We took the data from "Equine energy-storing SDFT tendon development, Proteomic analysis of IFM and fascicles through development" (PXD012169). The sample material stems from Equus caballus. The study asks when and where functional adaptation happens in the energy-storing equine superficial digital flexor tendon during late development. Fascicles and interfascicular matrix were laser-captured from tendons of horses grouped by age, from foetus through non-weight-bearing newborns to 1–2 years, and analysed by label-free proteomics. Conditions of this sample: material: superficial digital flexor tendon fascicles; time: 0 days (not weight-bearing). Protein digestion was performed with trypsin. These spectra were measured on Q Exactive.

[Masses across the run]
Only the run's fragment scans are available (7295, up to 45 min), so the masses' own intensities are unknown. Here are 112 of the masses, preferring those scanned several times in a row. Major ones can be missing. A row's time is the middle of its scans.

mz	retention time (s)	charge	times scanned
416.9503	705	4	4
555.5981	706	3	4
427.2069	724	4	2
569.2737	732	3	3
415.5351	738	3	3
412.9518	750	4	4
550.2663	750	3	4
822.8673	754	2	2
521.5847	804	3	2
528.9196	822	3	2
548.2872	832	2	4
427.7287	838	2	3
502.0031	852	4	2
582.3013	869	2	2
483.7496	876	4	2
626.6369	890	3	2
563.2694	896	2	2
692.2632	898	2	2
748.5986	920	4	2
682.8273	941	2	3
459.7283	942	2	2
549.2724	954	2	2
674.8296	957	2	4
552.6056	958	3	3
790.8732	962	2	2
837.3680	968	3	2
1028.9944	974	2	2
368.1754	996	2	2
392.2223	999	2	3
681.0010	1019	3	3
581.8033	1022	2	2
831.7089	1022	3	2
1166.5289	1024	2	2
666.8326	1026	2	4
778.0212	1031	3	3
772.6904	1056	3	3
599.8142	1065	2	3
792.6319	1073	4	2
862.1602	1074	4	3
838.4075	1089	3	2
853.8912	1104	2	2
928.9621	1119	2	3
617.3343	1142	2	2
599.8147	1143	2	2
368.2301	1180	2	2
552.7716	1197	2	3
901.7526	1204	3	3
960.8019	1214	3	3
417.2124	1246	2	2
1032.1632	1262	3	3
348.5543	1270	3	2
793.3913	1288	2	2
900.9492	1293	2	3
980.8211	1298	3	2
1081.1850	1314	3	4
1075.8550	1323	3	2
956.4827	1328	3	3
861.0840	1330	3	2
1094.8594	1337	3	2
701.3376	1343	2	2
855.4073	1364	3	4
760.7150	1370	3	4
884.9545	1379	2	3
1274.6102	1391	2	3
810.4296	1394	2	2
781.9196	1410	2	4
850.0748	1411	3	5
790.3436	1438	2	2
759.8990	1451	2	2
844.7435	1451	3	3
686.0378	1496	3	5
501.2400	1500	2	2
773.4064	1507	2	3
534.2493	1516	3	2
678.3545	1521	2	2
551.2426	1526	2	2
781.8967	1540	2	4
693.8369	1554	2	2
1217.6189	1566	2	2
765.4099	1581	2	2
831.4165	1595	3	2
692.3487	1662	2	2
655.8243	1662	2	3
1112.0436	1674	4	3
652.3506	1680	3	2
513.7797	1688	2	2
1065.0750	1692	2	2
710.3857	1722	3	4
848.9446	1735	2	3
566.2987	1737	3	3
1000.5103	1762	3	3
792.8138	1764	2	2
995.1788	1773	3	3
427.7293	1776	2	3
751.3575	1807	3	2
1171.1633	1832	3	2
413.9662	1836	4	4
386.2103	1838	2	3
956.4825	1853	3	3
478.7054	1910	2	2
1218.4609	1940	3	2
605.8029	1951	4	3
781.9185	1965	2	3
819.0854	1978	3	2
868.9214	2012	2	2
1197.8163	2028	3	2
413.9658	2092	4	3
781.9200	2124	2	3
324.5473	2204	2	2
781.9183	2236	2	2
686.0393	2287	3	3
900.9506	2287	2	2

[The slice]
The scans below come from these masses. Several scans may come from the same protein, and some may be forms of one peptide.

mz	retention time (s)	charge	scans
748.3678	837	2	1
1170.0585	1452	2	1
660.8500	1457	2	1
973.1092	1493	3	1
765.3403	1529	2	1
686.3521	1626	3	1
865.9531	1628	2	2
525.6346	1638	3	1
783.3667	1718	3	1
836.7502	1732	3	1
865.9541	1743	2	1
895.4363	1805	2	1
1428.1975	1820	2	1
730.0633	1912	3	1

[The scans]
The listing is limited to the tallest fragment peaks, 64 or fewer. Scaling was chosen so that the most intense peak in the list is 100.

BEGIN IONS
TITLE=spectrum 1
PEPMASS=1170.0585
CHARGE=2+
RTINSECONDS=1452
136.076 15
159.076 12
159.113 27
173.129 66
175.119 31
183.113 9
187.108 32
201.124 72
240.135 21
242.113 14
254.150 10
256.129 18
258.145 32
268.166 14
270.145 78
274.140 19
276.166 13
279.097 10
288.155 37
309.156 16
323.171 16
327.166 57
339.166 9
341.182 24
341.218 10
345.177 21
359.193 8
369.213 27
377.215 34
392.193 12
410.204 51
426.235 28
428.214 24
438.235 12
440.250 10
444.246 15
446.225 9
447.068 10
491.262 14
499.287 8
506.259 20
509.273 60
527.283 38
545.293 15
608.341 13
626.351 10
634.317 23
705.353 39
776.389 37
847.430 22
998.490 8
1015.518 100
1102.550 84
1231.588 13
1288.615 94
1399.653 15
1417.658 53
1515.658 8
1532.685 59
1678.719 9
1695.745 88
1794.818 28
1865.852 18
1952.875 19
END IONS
Identified fragments: 136.076 imm(Y); 159.076 int SA; 159.113 int VS-CO; 173.129 a2; 175.119 y1; 183.113 b2-H2O; 187.108 int VS; 201.124 b2; 240.135 int PAA; 256.129 int SPA; 258.145 int VSA; 270.145 b3-H2O; 274.140 int SVS; 276.166 y2; 279.097 int YD; 288.155 b3; 327.166 int SPAA; 345.177 int SVSA; 369.213 b4-H2O; 377.215 y3; 506.259 y4; 527.283 b6-H2O; 545.293 b6; 626.351 b7-H2O; 634.317 y5; 705.353 y6; 776.389 y7; 847.430 y8; 998.490 y10-NH3; 1015.518 y10; 1102.550 y11; 1231.588 y12; 1288.615 y13; 1399.653 y14-H2O; 1417.658 y14; 1515.658 y15-NH3; 1532.685 y15; 1678.719 y16-NH3; 1695.745 y16; 1794.818 y17; 1865.852 y18; 1952.875 y19
Peptide call: TVSVSAVYDEGESPAAAAQETTR 99%
Source protein: a variant or close relative of Collagen alpha-1(XII) chain (COL12A1, A0A3Q2HPX3)

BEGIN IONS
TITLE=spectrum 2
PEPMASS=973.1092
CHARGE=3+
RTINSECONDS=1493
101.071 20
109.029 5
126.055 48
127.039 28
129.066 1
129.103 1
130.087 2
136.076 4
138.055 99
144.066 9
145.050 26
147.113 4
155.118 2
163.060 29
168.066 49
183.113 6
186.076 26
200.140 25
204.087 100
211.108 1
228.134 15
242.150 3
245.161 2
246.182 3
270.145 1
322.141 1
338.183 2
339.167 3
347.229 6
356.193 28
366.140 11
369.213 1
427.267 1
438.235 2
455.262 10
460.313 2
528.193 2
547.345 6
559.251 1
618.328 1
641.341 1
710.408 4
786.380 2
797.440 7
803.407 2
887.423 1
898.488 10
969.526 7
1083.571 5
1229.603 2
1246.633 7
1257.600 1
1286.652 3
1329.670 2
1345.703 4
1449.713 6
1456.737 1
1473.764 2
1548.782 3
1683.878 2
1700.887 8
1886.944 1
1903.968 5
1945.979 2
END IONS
Identified fragments: 101.071 imm(Q); 129.103 y1-H2O; 130.087 y1-NH3; 136.076 imm(Y); 138.055 HexNAc fragment oxonium; 144.066 HexNAc fragment oxonium; 147.113 y1; 168.066 HexNAc-2H2O oxonium; 186.076 HexNAc-H2O oxonium; 200.140 a2; 204.087 HexNAc oxonium; 211.108 b2-NH3; 228.134 b2; 242.150 int LQ; 246.182 y2; 338.183 b3-H2O; 339.167 b3-NH3; 347.229 y3; 356.193 b3; 366.140 HexHexNAc oxonium; 427.267 a4; 438.235 b4-NH3; 455.262 b4; 460.313 y4; 528.193 Hex2HexNAc oxonium; 547.345 y5; 618.328 b5; 710.408 y6; 786.380 b7-NH3; 797.440 y7; 803.407 b7; 887.423 b8-NH3; 898.488 y8; 969.526 y9; 1083.571 y10; 1229.603 y11-NH3; 1246.633 y11; 1345.703 y12; 1456.737 y13-NH3; 1473.764 y13; 1700.887 Y0; 1903.968 Y1
Peptide call: NLQVYN[+1216.4229]ATSYSLTVK 90%
Source protein: Collagen alpha-1(XII) chain (COL12A1, A0A3Q2HPX3)

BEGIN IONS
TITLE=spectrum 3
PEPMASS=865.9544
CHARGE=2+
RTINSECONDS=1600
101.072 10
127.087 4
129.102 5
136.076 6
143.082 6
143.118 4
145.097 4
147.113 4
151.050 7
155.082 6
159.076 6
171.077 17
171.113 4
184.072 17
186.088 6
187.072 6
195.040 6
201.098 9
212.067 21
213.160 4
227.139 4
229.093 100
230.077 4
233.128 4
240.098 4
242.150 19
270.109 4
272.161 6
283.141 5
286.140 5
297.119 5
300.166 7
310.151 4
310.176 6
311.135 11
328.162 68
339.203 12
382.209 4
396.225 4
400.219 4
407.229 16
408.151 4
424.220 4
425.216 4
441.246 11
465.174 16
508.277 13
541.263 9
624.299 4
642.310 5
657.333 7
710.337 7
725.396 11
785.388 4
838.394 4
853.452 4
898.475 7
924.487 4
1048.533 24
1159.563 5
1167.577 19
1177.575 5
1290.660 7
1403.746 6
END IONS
Identified fragments: 101.072 imm(Q); 129.102 y1-H2O; 136.076 imm(Y); 147.113 y1; 201.098 a2; 212.067 b2-NH3; 213.160 int VI; 229.093 b2; 242.150 int LQ; 300.166 a3; 310.151 b3-H2O; 310.176 y2; 311.135 b3-NH3; 328.162 b3; 339.203 int PLQ; 407.229 y3; 424.220 b4-NH3; 441.246 b4; 508.277 y4; 541.263 int PLQSD; 642.310 int PLQSDT; 710.337 y6; 838.394 y7; 1048.533 y9; 1159.563 y10-H2O; 1177.575 y10; 1290.660 y11; 1403.746 y12
Peptide call: NNVILQ[+0.9840]PLQSDTPYK 99%
Source protein: Collagen alpha-1(XII) chain (COL12A1, A0A3Q2HPX3)

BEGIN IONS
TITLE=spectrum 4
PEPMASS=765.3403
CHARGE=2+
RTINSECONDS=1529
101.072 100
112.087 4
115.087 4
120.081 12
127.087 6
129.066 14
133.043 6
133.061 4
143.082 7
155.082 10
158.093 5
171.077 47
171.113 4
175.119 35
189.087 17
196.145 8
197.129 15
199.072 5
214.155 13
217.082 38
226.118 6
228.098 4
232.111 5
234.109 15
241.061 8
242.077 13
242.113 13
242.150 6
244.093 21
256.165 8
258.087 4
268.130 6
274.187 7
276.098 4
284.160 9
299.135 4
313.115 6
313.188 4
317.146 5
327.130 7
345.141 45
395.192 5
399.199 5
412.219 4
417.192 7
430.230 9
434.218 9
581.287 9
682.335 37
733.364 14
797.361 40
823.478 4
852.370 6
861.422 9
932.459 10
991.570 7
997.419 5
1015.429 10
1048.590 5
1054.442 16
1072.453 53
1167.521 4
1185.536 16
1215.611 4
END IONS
Identified fragments: 101.072 imm(Q); 112.087 imm(R-NH3); 120.081 imm(F); 133.043 imm(C(cam)); 158.093 y1-NH3; 171.113 int IG; 175.119 y1; 189.087 a2; 199.072 b2-H2O; 214.155 int QI-CO; 217.082 b2; 242.150 int QI; 244.093 int DQ; 274.187 y2; 276.098 int GW[+31.9898]; 317.146 a3; 327.130 b3-H2O; 345.141 b3; 417.192 y3-NH3; 434.218 y3; 581.287 y4; 682.335 y5; 797.361 y6; 997.419 y7-H2O; 1015.429 y7; 1054.442 y8-H2O; 1072.453 y8; 1167.521 y9-H2O; 1185.536 y9
Peptide call: TDQIGW[+31.9898]DTFC[+57.0215]VR 90%
Source protein: Collagen alpha-1(XII) chain (COL12A1, A0A3Q2HPX3)

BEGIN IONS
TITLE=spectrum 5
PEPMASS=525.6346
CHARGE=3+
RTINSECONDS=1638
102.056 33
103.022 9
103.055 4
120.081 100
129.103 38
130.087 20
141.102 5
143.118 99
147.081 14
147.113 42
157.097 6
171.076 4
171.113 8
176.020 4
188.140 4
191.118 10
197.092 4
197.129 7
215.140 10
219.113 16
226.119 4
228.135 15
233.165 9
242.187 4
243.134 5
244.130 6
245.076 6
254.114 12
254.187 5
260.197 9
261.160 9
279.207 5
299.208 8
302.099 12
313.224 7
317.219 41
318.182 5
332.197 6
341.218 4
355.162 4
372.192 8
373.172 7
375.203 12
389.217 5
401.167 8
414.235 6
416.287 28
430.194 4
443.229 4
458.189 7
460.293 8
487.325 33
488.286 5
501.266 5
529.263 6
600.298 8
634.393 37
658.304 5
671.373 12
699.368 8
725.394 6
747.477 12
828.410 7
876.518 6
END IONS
Identified fragments: 102.056 imm(E); 120.081 imm(F); 129.103 y1-H2O; 130.087 y1-NH3; 141.102 b2-H2O^2+; 143.118 a1; 147.113 y1; 157.097 int GV; 171.113 b1; 191.118 int FA-CO; 215.140 int EL-CO; 219.113 int FA; 228.135 int AVG; 233.165 int LF-CO; 242.187 y2-H2O; 243.134 int EL; 244.130 int KD; 245.076 int DE; 260.197 y2; 261.160 int LF; 299.208 b2; 302.099 int DEG; 317.219 y3; 318.182 int FAV; 332.197 int LFA; 341.218 int AVGI; 355.162 int KDE-H2O; 373.172 int KDE; 375.203 int FAVG; 401.167 int DEGV; 414.235 b3; 416.287 y4; 430.194 int KDEG; 487.325 y5; 600.298 b5; 634.393 y6; 671.373 a6; 699.368 b6; 747.477 y7; 828.410 b7; 876.518 y8
Peptide call: [+57.0215]-LKDEGVELFAVGIK 85%; alternatively something else 15%
Source protein: Collagen alpha-1(XII) chain (COL12A1, A0A3Q2HPX3)

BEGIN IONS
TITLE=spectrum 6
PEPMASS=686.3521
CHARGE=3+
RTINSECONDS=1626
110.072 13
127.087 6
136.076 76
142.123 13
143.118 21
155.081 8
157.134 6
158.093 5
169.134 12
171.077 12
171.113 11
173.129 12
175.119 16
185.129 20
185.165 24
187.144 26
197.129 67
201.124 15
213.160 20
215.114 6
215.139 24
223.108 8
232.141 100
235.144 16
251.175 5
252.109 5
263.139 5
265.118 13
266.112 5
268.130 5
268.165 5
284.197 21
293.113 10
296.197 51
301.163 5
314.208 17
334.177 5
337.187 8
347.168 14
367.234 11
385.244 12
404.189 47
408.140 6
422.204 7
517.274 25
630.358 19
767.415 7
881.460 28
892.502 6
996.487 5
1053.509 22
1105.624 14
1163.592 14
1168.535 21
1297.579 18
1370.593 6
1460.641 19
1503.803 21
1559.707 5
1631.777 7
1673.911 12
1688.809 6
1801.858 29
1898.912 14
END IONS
Identified fragments: 110.072 imm(H); 136.076 imm(Y); 143.118 int AV-CO; 157.134 int IA-CO; 158.093 y1-NH3; 171.113 int AV; 173.129 int TV-CO; 175.119 y1; 185.129 int IA; 185.165 int VI-CO; 187.144 a2; 197.129 b2-H2O; 201.124 int TV; 213.160 int VI; 215.114 y2-NH3; 215.139 b2; 232.141 y2; 235.144 int VY-CO; 252.109 int GGH; 263.139 int VY; 265.118 int YE-CO; 284.197 int VIA; 293.113 int YE; 296.197 b3-H2O; 314.208 b3; 334.177 int AVY; 347.168 y3; 385.244 int TVIA; 404.189 y4; 408.140 int YED; 517.274 y5; 630.358 y6; 767.415 y7; 881.460 y9; 996.487 y10; 1053.509 y11; 1168.535 y12; 1297.579 y13; 1460.641 y14; 1559.707 y15
Peptide call: ITVIAVYEDGDGGHLIGN[+0.9840]GR 98%
Source protein: Collagen alpha-1(XII) chain (COL12A1, A0A3Q2HPX3)

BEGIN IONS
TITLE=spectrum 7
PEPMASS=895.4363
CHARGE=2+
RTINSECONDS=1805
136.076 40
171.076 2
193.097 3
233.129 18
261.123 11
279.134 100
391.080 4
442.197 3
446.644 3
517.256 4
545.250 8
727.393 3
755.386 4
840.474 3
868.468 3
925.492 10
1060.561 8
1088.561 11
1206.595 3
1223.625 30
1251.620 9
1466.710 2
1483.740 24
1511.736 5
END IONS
Identified fragments: 136.076 imm(Y); 261.123 y2-H2O; 279.134 y2; 442.197 y3; 517.256 a4; 545.250 b4; 727.393 a6; 755.386 b6; 840.474 a7; 868.468 b7; 925.492 b8; 1060.561 a9; 1088.561 b9; 1223.625 a10; 1251.620 b10; 1483.740 a12; 1511.736 b12
Peptide call: RVC[+57.0215]EPLLGYYPYPY 99%
Source protein: Tenomodulin (TNMD, Q95M14)

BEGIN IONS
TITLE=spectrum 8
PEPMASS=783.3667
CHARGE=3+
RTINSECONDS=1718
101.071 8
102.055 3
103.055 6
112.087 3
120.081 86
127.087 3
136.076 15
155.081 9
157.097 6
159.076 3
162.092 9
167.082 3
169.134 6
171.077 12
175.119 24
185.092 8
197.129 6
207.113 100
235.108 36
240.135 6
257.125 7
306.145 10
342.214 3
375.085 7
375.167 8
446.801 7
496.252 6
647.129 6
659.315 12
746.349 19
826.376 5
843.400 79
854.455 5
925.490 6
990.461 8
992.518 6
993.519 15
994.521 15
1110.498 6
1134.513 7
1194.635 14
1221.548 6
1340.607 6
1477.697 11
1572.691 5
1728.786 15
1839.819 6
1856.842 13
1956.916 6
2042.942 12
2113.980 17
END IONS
Identified fragments: 101.071 imm(Q); 112.087 imm(R-NH3); 120.081 imm(F); 136.076 imm(Y); 157.097 int GV; 159.076 int AS; 167.082 int PS-H2O; 175.119 y1; 185.092 int PS; 207.113 a2; 235.108 b2; 306.145 b3; 375.167 b4-H2O; 496.252 y4; 659.315 y5; 746.349 y6; 826.376 y7-NH3; 843.400 y7; 990.461 y8; 1110.498 b11-NH3; 1134.513 y10; 1221.548 y11; 1340.607 b14-H2O; 1572.691 y14; 1728.786 y16; 1839.819 y17-NH3; 1856.842 y17; 2042.942 y19; 2113.980 y20
Peptide call: SFASVQGVSLESGSFPSYSAYR, carrying a sodium ion in place of a proton (+21.982 Da) at an undetermined site 90%
Source protein: Collagen alpha-1(XII) chain (COL12A1, A0A3Q2HPX3)

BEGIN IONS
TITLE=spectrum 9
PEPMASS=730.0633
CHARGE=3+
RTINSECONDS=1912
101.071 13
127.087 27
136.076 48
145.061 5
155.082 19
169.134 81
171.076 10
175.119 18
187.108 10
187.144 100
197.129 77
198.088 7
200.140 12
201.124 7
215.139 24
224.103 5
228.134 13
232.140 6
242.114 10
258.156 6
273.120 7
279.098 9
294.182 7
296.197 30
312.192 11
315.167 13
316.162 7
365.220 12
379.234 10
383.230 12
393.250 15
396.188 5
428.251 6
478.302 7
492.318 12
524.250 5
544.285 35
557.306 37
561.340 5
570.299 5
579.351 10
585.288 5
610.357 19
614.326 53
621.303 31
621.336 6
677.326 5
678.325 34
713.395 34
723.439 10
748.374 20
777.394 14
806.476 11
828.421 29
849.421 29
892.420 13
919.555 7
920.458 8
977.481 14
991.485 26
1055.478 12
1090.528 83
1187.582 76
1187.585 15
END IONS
Identified fragments: 136.076 imm(Y); 175.119 y1; 187.144 a2; 197.129 b2-H2O; 215.139 b2; 258.156 y2-CH4SO; 294.182 b3-H2O; 296.197 int VPV; 312.192 b3; 315.167 int SLN; 383.230 int PVVS; 393.250 b4-H2O; 428.251 int SLNI; 492.318 int PVPVV; 524.250 y4; 557.306 y5-CH4SO; 579.351 int PVPVVS; 610.357 int PVVSLN; 614.326 y6-CH4SO; 621.303 y5; 678.325 y6; 713.395 y7-CH4SO; 777.394 y7; 828.421 y8-CH4SO; 892.420 y8; 991.485 y9-CH4SO; 1055.478 y9
Peptide call: TLPVPVVSLNIYDVGPTTM[+15.9949]R 90%
Source protein: Collagen alpha-1(XII) chain (COL12A1, A0A3Q2HPX3)

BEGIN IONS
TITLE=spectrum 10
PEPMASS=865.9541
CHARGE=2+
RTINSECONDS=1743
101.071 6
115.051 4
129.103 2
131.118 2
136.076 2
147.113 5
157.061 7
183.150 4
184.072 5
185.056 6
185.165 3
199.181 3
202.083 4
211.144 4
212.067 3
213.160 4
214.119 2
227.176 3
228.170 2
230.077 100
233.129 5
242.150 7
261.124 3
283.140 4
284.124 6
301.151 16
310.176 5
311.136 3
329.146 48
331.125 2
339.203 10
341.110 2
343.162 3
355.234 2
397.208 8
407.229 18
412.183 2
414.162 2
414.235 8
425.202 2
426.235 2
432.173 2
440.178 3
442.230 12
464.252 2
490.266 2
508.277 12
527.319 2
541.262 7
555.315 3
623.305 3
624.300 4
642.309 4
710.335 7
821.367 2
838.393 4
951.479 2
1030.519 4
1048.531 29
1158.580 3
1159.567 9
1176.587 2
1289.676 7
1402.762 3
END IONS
Same precursor as scan 3, but 2 min later. A modification may sit on another residue here, which would move the fragments between the two sites. Shared peaks include that scan's y1, y2, y3, y4, y6, y7 and y9.
Identified fragments: 101.071 imm(Q); 129.103 y1-H2O; 136.076 imm(Y); 147.113 y1; 183.150 int PL-CO; 185.165 int VI-CO; 199.181 int IL-CO; 202.083 a2; 211.144 int PL; 212.067 b2-H2O; 213.160 int VI; 227.176 int IL; 230.077 b2; 233.129 int PY-CO; 242.150 int LQ; 261.124 int PY; 301.151 a3; 310.176 y2; 311.136 b3-H2O; 329.146 b3; 331.125 int QSD; 339.203 int LQP; 355.234 int ILQ; 407.229 y3; 414.235 a4; 425.202 b4-NH3; 426.235 int PLQS; 432.173 int QSDT; 442.230 b4; 490.266 y4-H2O; 508.277 y4; 527.319 a5; 541.262 int PLQSD; 555.315 b5; 623.305 y5; 642.309 int PLQSDT; 710.335 y6; 821.367 y7-NH3; 838.393 y7; 951.479 y8; 1030.519 y9-H2O; 1048.531 y9; 1158.580 y10-H2O; 1159.567 y10-NH3; 1176.587 y10; 1289.676 y11; 1402.762 y12
Peptide call: NN[+0.9840]VILQPLQSDTPYK 70%; alternatively N[+0.9840]NVILQPLQSDTPYK 25%
Source protein: Collagen alpha-1(XII) chain (COL12A1, A0A3Q2HPX3)

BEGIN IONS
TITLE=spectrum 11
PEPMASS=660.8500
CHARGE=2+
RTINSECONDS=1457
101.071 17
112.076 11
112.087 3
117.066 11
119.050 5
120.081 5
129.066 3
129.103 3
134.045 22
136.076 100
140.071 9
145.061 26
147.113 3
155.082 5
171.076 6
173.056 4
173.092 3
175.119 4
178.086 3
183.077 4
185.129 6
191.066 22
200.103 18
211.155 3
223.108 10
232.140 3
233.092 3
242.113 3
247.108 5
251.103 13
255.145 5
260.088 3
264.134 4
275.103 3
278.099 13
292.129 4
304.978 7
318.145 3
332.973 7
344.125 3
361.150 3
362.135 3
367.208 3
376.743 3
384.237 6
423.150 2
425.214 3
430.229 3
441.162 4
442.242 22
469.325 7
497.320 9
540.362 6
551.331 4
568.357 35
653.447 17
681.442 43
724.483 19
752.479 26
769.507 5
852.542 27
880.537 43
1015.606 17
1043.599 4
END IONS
Identified fragments: 101.071 imm(Q); 112.087 imm(R-NH3); 117.066 int SG-CO; 134.045 y1; 136.076 imm(Y); 145.061 int SG; 173.056 y2-H2O; 185.129 int IA; 191.066 y2; 200.103 int AQ; 223.108 int YS-CO; 233.092 int YS-H2O; 251.103 int YS; 260.088 y3-H2O; 264.134 int QY-CO; 278.099 y3; 292.129 int QY; 367.208 b3-NH3; 376.743 b7^2+; 384.237 b3; 423.150 y4-H2O; 441.162 y4; 469.325 a4; 497.320 b4; 540.362 a5; 551.331 b5-NH3; 568.357 b5; 653.447 a6; 681.442 b6; 724.483 a7; 752.479 b7; 852.542 a8; 880.537 b8; 1015.606 a9; 1043.599 b9
Peptide call: RVQIALAQYSGD 99%
Source protein: Collagen alpha-1(XII) chain (COL12A1, A0A3Q2HPX3)

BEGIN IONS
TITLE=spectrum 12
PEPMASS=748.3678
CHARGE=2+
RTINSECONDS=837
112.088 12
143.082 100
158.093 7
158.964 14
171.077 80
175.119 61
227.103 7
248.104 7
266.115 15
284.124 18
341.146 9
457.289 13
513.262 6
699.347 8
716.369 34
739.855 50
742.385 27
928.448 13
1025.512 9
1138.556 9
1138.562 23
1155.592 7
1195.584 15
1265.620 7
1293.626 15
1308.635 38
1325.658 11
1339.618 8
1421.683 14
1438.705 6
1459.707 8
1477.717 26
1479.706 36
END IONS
Identified fragments: 112.088 imm(R-NH3); 143.082 a2; 158.093 y1-NH3; 171.077 b2; 175.119 y1; 227.103 int P[+15.9949]P[+15.9949]; 266.115 b3-H2O; 284.124 b3; 341.146 b4; 513.262 y10-NH3^2+; 699.347 y7-NH3; 716.369 y7; 739.855 prec-NH3^2+; 1025.512 y10-NH3; 1138.562 y11-NH3; 1155.592 y11; 1195.584 y12-NH3; 1308.635 y13-NH3; 1325.658 y13; 1421.683 y14-NH3; 1438.705 y14
Peptide call: GP[+15.9949]P[+15.9949]GP[+15.9949]P[+15.9949]GRP[+15.9949]GNSGIR 40%; alternatively something else 60%
Source protein: Collagen alpha-1(XII) chain (COL12A1, A0A3Q2HPX3), if the peptide is right

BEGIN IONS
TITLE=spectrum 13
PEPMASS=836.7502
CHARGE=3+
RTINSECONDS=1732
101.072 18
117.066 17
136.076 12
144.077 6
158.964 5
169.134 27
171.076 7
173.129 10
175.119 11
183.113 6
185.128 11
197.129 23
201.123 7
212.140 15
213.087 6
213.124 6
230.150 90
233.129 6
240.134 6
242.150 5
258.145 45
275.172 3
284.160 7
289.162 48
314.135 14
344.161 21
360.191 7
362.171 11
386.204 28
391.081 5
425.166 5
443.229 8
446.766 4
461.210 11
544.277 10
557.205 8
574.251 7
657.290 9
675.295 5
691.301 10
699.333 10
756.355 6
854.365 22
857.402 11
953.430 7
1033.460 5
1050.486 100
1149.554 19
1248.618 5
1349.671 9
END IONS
Identified fragments: 101.072 imm(Q); 117.066 a1; 136.076 imm(Y); 169.134 int VP-CO; 173.129 int TV-CO; 175.119 y1; 183.113 int TV-H2O; 197.129 int VP; 201.123 int TV; 213.087 int PD; 230.150 a2; 240.134 b2-H2O; 242.150 int LQ; 258.145 b2; 289.162 y3; 314.135 int PDT; 344.161 int TPY-H2O; 360.191 int PVY; 362.171 int TPY; 386.204 b3; 461.210 y5; 574.251 int PDTPY; 675.295 int PDTPYT; 691.301 y7; 699.333 b6; 854.365 y8; 953.430 y9; 1033.460 y10-NH3; 1050.486 y10; 1149.554 y11; 1248.618 y12; 1349.671 y13
Peptide call: [+57.0215]-SLQPDTPYTVTVVPVYTEGDGGR 75%; alternatively something else 25%
Source protein: Collagen alpha-1(XII) chain (COL12A1, A0A3Q2HPX3), if the peptide is right

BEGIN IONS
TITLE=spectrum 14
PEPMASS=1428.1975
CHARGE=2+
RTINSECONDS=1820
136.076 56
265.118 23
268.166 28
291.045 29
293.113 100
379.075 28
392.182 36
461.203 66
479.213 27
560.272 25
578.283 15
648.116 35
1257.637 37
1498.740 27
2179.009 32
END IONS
Identified fragments: 136.076 imm(Y); 265.118 a2; 293.113 b2; 392.182 b3; 461.203 b4-H2O; 479.213 b4; 560.272 b5-H2O; 578.283 b5; 1257.637 y12; 1498.740 y15
Peptide call: YEVSVVPEYFSGPGSPLTGNAATEEVR 90%
Source protein: Collagen alpha-1(XII) chain (COL12A1, A0A3Q2HPX3)

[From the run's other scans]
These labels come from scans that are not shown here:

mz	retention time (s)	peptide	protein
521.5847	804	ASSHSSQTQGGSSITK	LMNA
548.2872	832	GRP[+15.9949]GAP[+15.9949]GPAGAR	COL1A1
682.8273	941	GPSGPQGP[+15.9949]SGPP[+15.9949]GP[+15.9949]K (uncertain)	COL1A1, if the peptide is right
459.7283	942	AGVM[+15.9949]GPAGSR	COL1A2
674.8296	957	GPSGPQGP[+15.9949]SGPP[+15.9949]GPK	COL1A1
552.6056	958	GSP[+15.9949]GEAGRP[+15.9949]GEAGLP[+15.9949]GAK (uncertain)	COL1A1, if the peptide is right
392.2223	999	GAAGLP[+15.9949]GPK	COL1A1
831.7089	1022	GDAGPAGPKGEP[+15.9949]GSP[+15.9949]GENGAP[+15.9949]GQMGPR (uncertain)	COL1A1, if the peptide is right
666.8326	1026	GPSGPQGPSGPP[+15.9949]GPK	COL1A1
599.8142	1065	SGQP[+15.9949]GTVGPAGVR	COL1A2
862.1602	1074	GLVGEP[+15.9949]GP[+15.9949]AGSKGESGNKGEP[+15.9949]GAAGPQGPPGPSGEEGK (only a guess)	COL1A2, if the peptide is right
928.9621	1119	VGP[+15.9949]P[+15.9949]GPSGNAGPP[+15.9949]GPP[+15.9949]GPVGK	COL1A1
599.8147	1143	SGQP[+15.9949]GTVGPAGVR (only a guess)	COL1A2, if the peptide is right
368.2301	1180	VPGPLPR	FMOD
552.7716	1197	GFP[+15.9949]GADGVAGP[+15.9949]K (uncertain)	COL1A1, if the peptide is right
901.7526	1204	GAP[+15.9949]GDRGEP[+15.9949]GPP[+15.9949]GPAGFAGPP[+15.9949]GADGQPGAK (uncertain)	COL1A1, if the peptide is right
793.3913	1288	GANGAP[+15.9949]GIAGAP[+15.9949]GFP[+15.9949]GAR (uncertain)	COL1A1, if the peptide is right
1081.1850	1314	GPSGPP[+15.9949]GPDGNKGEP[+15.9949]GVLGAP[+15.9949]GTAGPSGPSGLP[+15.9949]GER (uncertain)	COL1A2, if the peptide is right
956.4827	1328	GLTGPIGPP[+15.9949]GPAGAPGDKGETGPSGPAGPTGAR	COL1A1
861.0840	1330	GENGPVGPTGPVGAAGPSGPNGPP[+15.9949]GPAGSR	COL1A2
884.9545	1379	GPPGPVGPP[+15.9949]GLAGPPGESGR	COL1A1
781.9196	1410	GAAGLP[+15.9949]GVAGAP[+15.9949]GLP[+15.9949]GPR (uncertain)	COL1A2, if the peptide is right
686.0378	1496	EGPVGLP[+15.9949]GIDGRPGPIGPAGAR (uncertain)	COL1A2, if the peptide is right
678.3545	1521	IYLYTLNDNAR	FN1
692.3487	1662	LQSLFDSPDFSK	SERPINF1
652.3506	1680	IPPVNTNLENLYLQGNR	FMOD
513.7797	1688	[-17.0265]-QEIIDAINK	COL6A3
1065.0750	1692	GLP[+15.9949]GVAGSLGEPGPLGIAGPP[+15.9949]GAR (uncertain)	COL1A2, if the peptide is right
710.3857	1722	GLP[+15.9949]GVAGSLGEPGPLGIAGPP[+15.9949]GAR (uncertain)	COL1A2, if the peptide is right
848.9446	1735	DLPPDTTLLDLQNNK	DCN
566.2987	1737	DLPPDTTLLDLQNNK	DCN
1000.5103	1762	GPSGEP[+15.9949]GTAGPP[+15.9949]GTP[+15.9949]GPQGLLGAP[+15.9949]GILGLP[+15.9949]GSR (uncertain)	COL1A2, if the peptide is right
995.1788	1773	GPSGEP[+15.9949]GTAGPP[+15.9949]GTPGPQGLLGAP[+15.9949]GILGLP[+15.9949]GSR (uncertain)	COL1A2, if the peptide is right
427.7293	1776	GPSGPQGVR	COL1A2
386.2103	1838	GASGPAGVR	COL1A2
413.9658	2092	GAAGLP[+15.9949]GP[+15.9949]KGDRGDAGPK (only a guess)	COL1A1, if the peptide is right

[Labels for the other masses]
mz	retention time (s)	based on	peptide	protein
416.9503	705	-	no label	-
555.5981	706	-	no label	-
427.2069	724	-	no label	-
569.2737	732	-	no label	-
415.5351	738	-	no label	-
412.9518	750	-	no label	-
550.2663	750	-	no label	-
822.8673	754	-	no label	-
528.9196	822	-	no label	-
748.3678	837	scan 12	GP[+15.9949]P[+15.9949]GP[+15.9949]P[+15.9949]GRP[+15.9949]GNSGIR (only a guess)	COL12A1, if the peptide is right
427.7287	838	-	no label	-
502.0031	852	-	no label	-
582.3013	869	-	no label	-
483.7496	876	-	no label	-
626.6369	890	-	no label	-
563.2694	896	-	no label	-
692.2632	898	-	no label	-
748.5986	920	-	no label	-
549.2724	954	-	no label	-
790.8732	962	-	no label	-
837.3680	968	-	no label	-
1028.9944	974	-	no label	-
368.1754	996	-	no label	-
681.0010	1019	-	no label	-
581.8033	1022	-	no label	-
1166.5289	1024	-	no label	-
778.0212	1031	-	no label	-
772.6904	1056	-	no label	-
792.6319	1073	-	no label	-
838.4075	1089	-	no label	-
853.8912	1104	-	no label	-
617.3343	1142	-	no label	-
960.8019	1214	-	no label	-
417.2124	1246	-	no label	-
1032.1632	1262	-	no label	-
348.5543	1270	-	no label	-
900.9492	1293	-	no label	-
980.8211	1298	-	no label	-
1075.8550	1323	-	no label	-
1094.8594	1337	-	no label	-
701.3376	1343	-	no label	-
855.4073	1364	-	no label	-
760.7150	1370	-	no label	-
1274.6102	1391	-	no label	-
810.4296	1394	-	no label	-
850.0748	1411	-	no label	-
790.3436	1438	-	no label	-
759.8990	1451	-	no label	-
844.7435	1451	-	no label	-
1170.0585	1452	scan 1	TVSVSAVYDEGESPAAAAQETTR	a variant or close relative of COL12A1
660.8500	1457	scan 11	RVQIALAQYSGD	COL12A1
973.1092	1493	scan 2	NLQVYN[+1216.4229]ATSYSLTVK	COL12A1
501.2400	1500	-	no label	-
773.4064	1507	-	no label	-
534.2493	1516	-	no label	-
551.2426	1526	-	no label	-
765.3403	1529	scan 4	TDQIGW[+31.9898]DTFC[+57.0215]VR	COL12A1
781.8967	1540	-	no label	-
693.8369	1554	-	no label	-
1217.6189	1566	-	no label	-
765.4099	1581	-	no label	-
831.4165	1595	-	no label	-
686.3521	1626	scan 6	ITVIAVYEDGDGGHLIGN[+0.9840]GR	COL12A1
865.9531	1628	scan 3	NNVILQ[+0.9840]PLQSDTPYK	COL12A1
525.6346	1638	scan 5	[+57.0215]-LKDEGVELFAVGIK	COL12A1
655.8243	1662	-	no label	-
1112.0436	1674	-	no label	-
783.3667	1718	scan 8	SFASVQGVSLESGSFPSYSAYR + a sodium ion in place of a proton (+21.982 Da) (site open)	COL12A1
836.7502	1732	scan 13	[+57.0215]-SLQPDTPYTVTVVPVYTEGDGGR (uncertain)	COL12A1, if the peptide is right
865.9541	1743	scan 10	NN[+0.9840]VILQPLQSDTPYK (site uncertain)	COL12A1
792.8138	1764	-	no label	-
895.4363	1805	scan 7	RVC[+57.0215]EPLLGYYPYPY	TNMD
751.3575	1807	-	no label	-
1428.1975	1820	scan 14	YEVSVVPEYFSGPGSPLTGNAATEEVR	COL12A1
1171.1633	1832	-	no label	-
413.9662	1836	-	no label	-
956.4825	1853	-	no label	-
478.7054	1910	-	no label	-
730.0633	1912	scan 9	TLPVPVVSLNIYDVGPTTM[+15.9949]R	COL12A1
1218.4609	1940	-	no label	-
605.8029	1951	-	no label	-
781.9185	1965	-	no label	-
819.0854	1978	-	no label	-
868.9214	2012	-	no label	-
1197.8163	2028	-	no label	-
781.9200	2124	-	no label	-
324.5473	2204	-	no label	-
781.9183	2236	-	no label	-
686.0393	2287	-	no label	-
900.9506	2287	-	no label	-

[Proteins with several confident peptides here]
- Scans 1, 2, 3, 4, 5, 6, 8, 9, 10, 11 and 14: 10 peptides of Collagen alpha-1(XII) chain (COL12A1, A0A3Q2HPX3) or of its close relatives. Scans 12 and 13 may belong here too.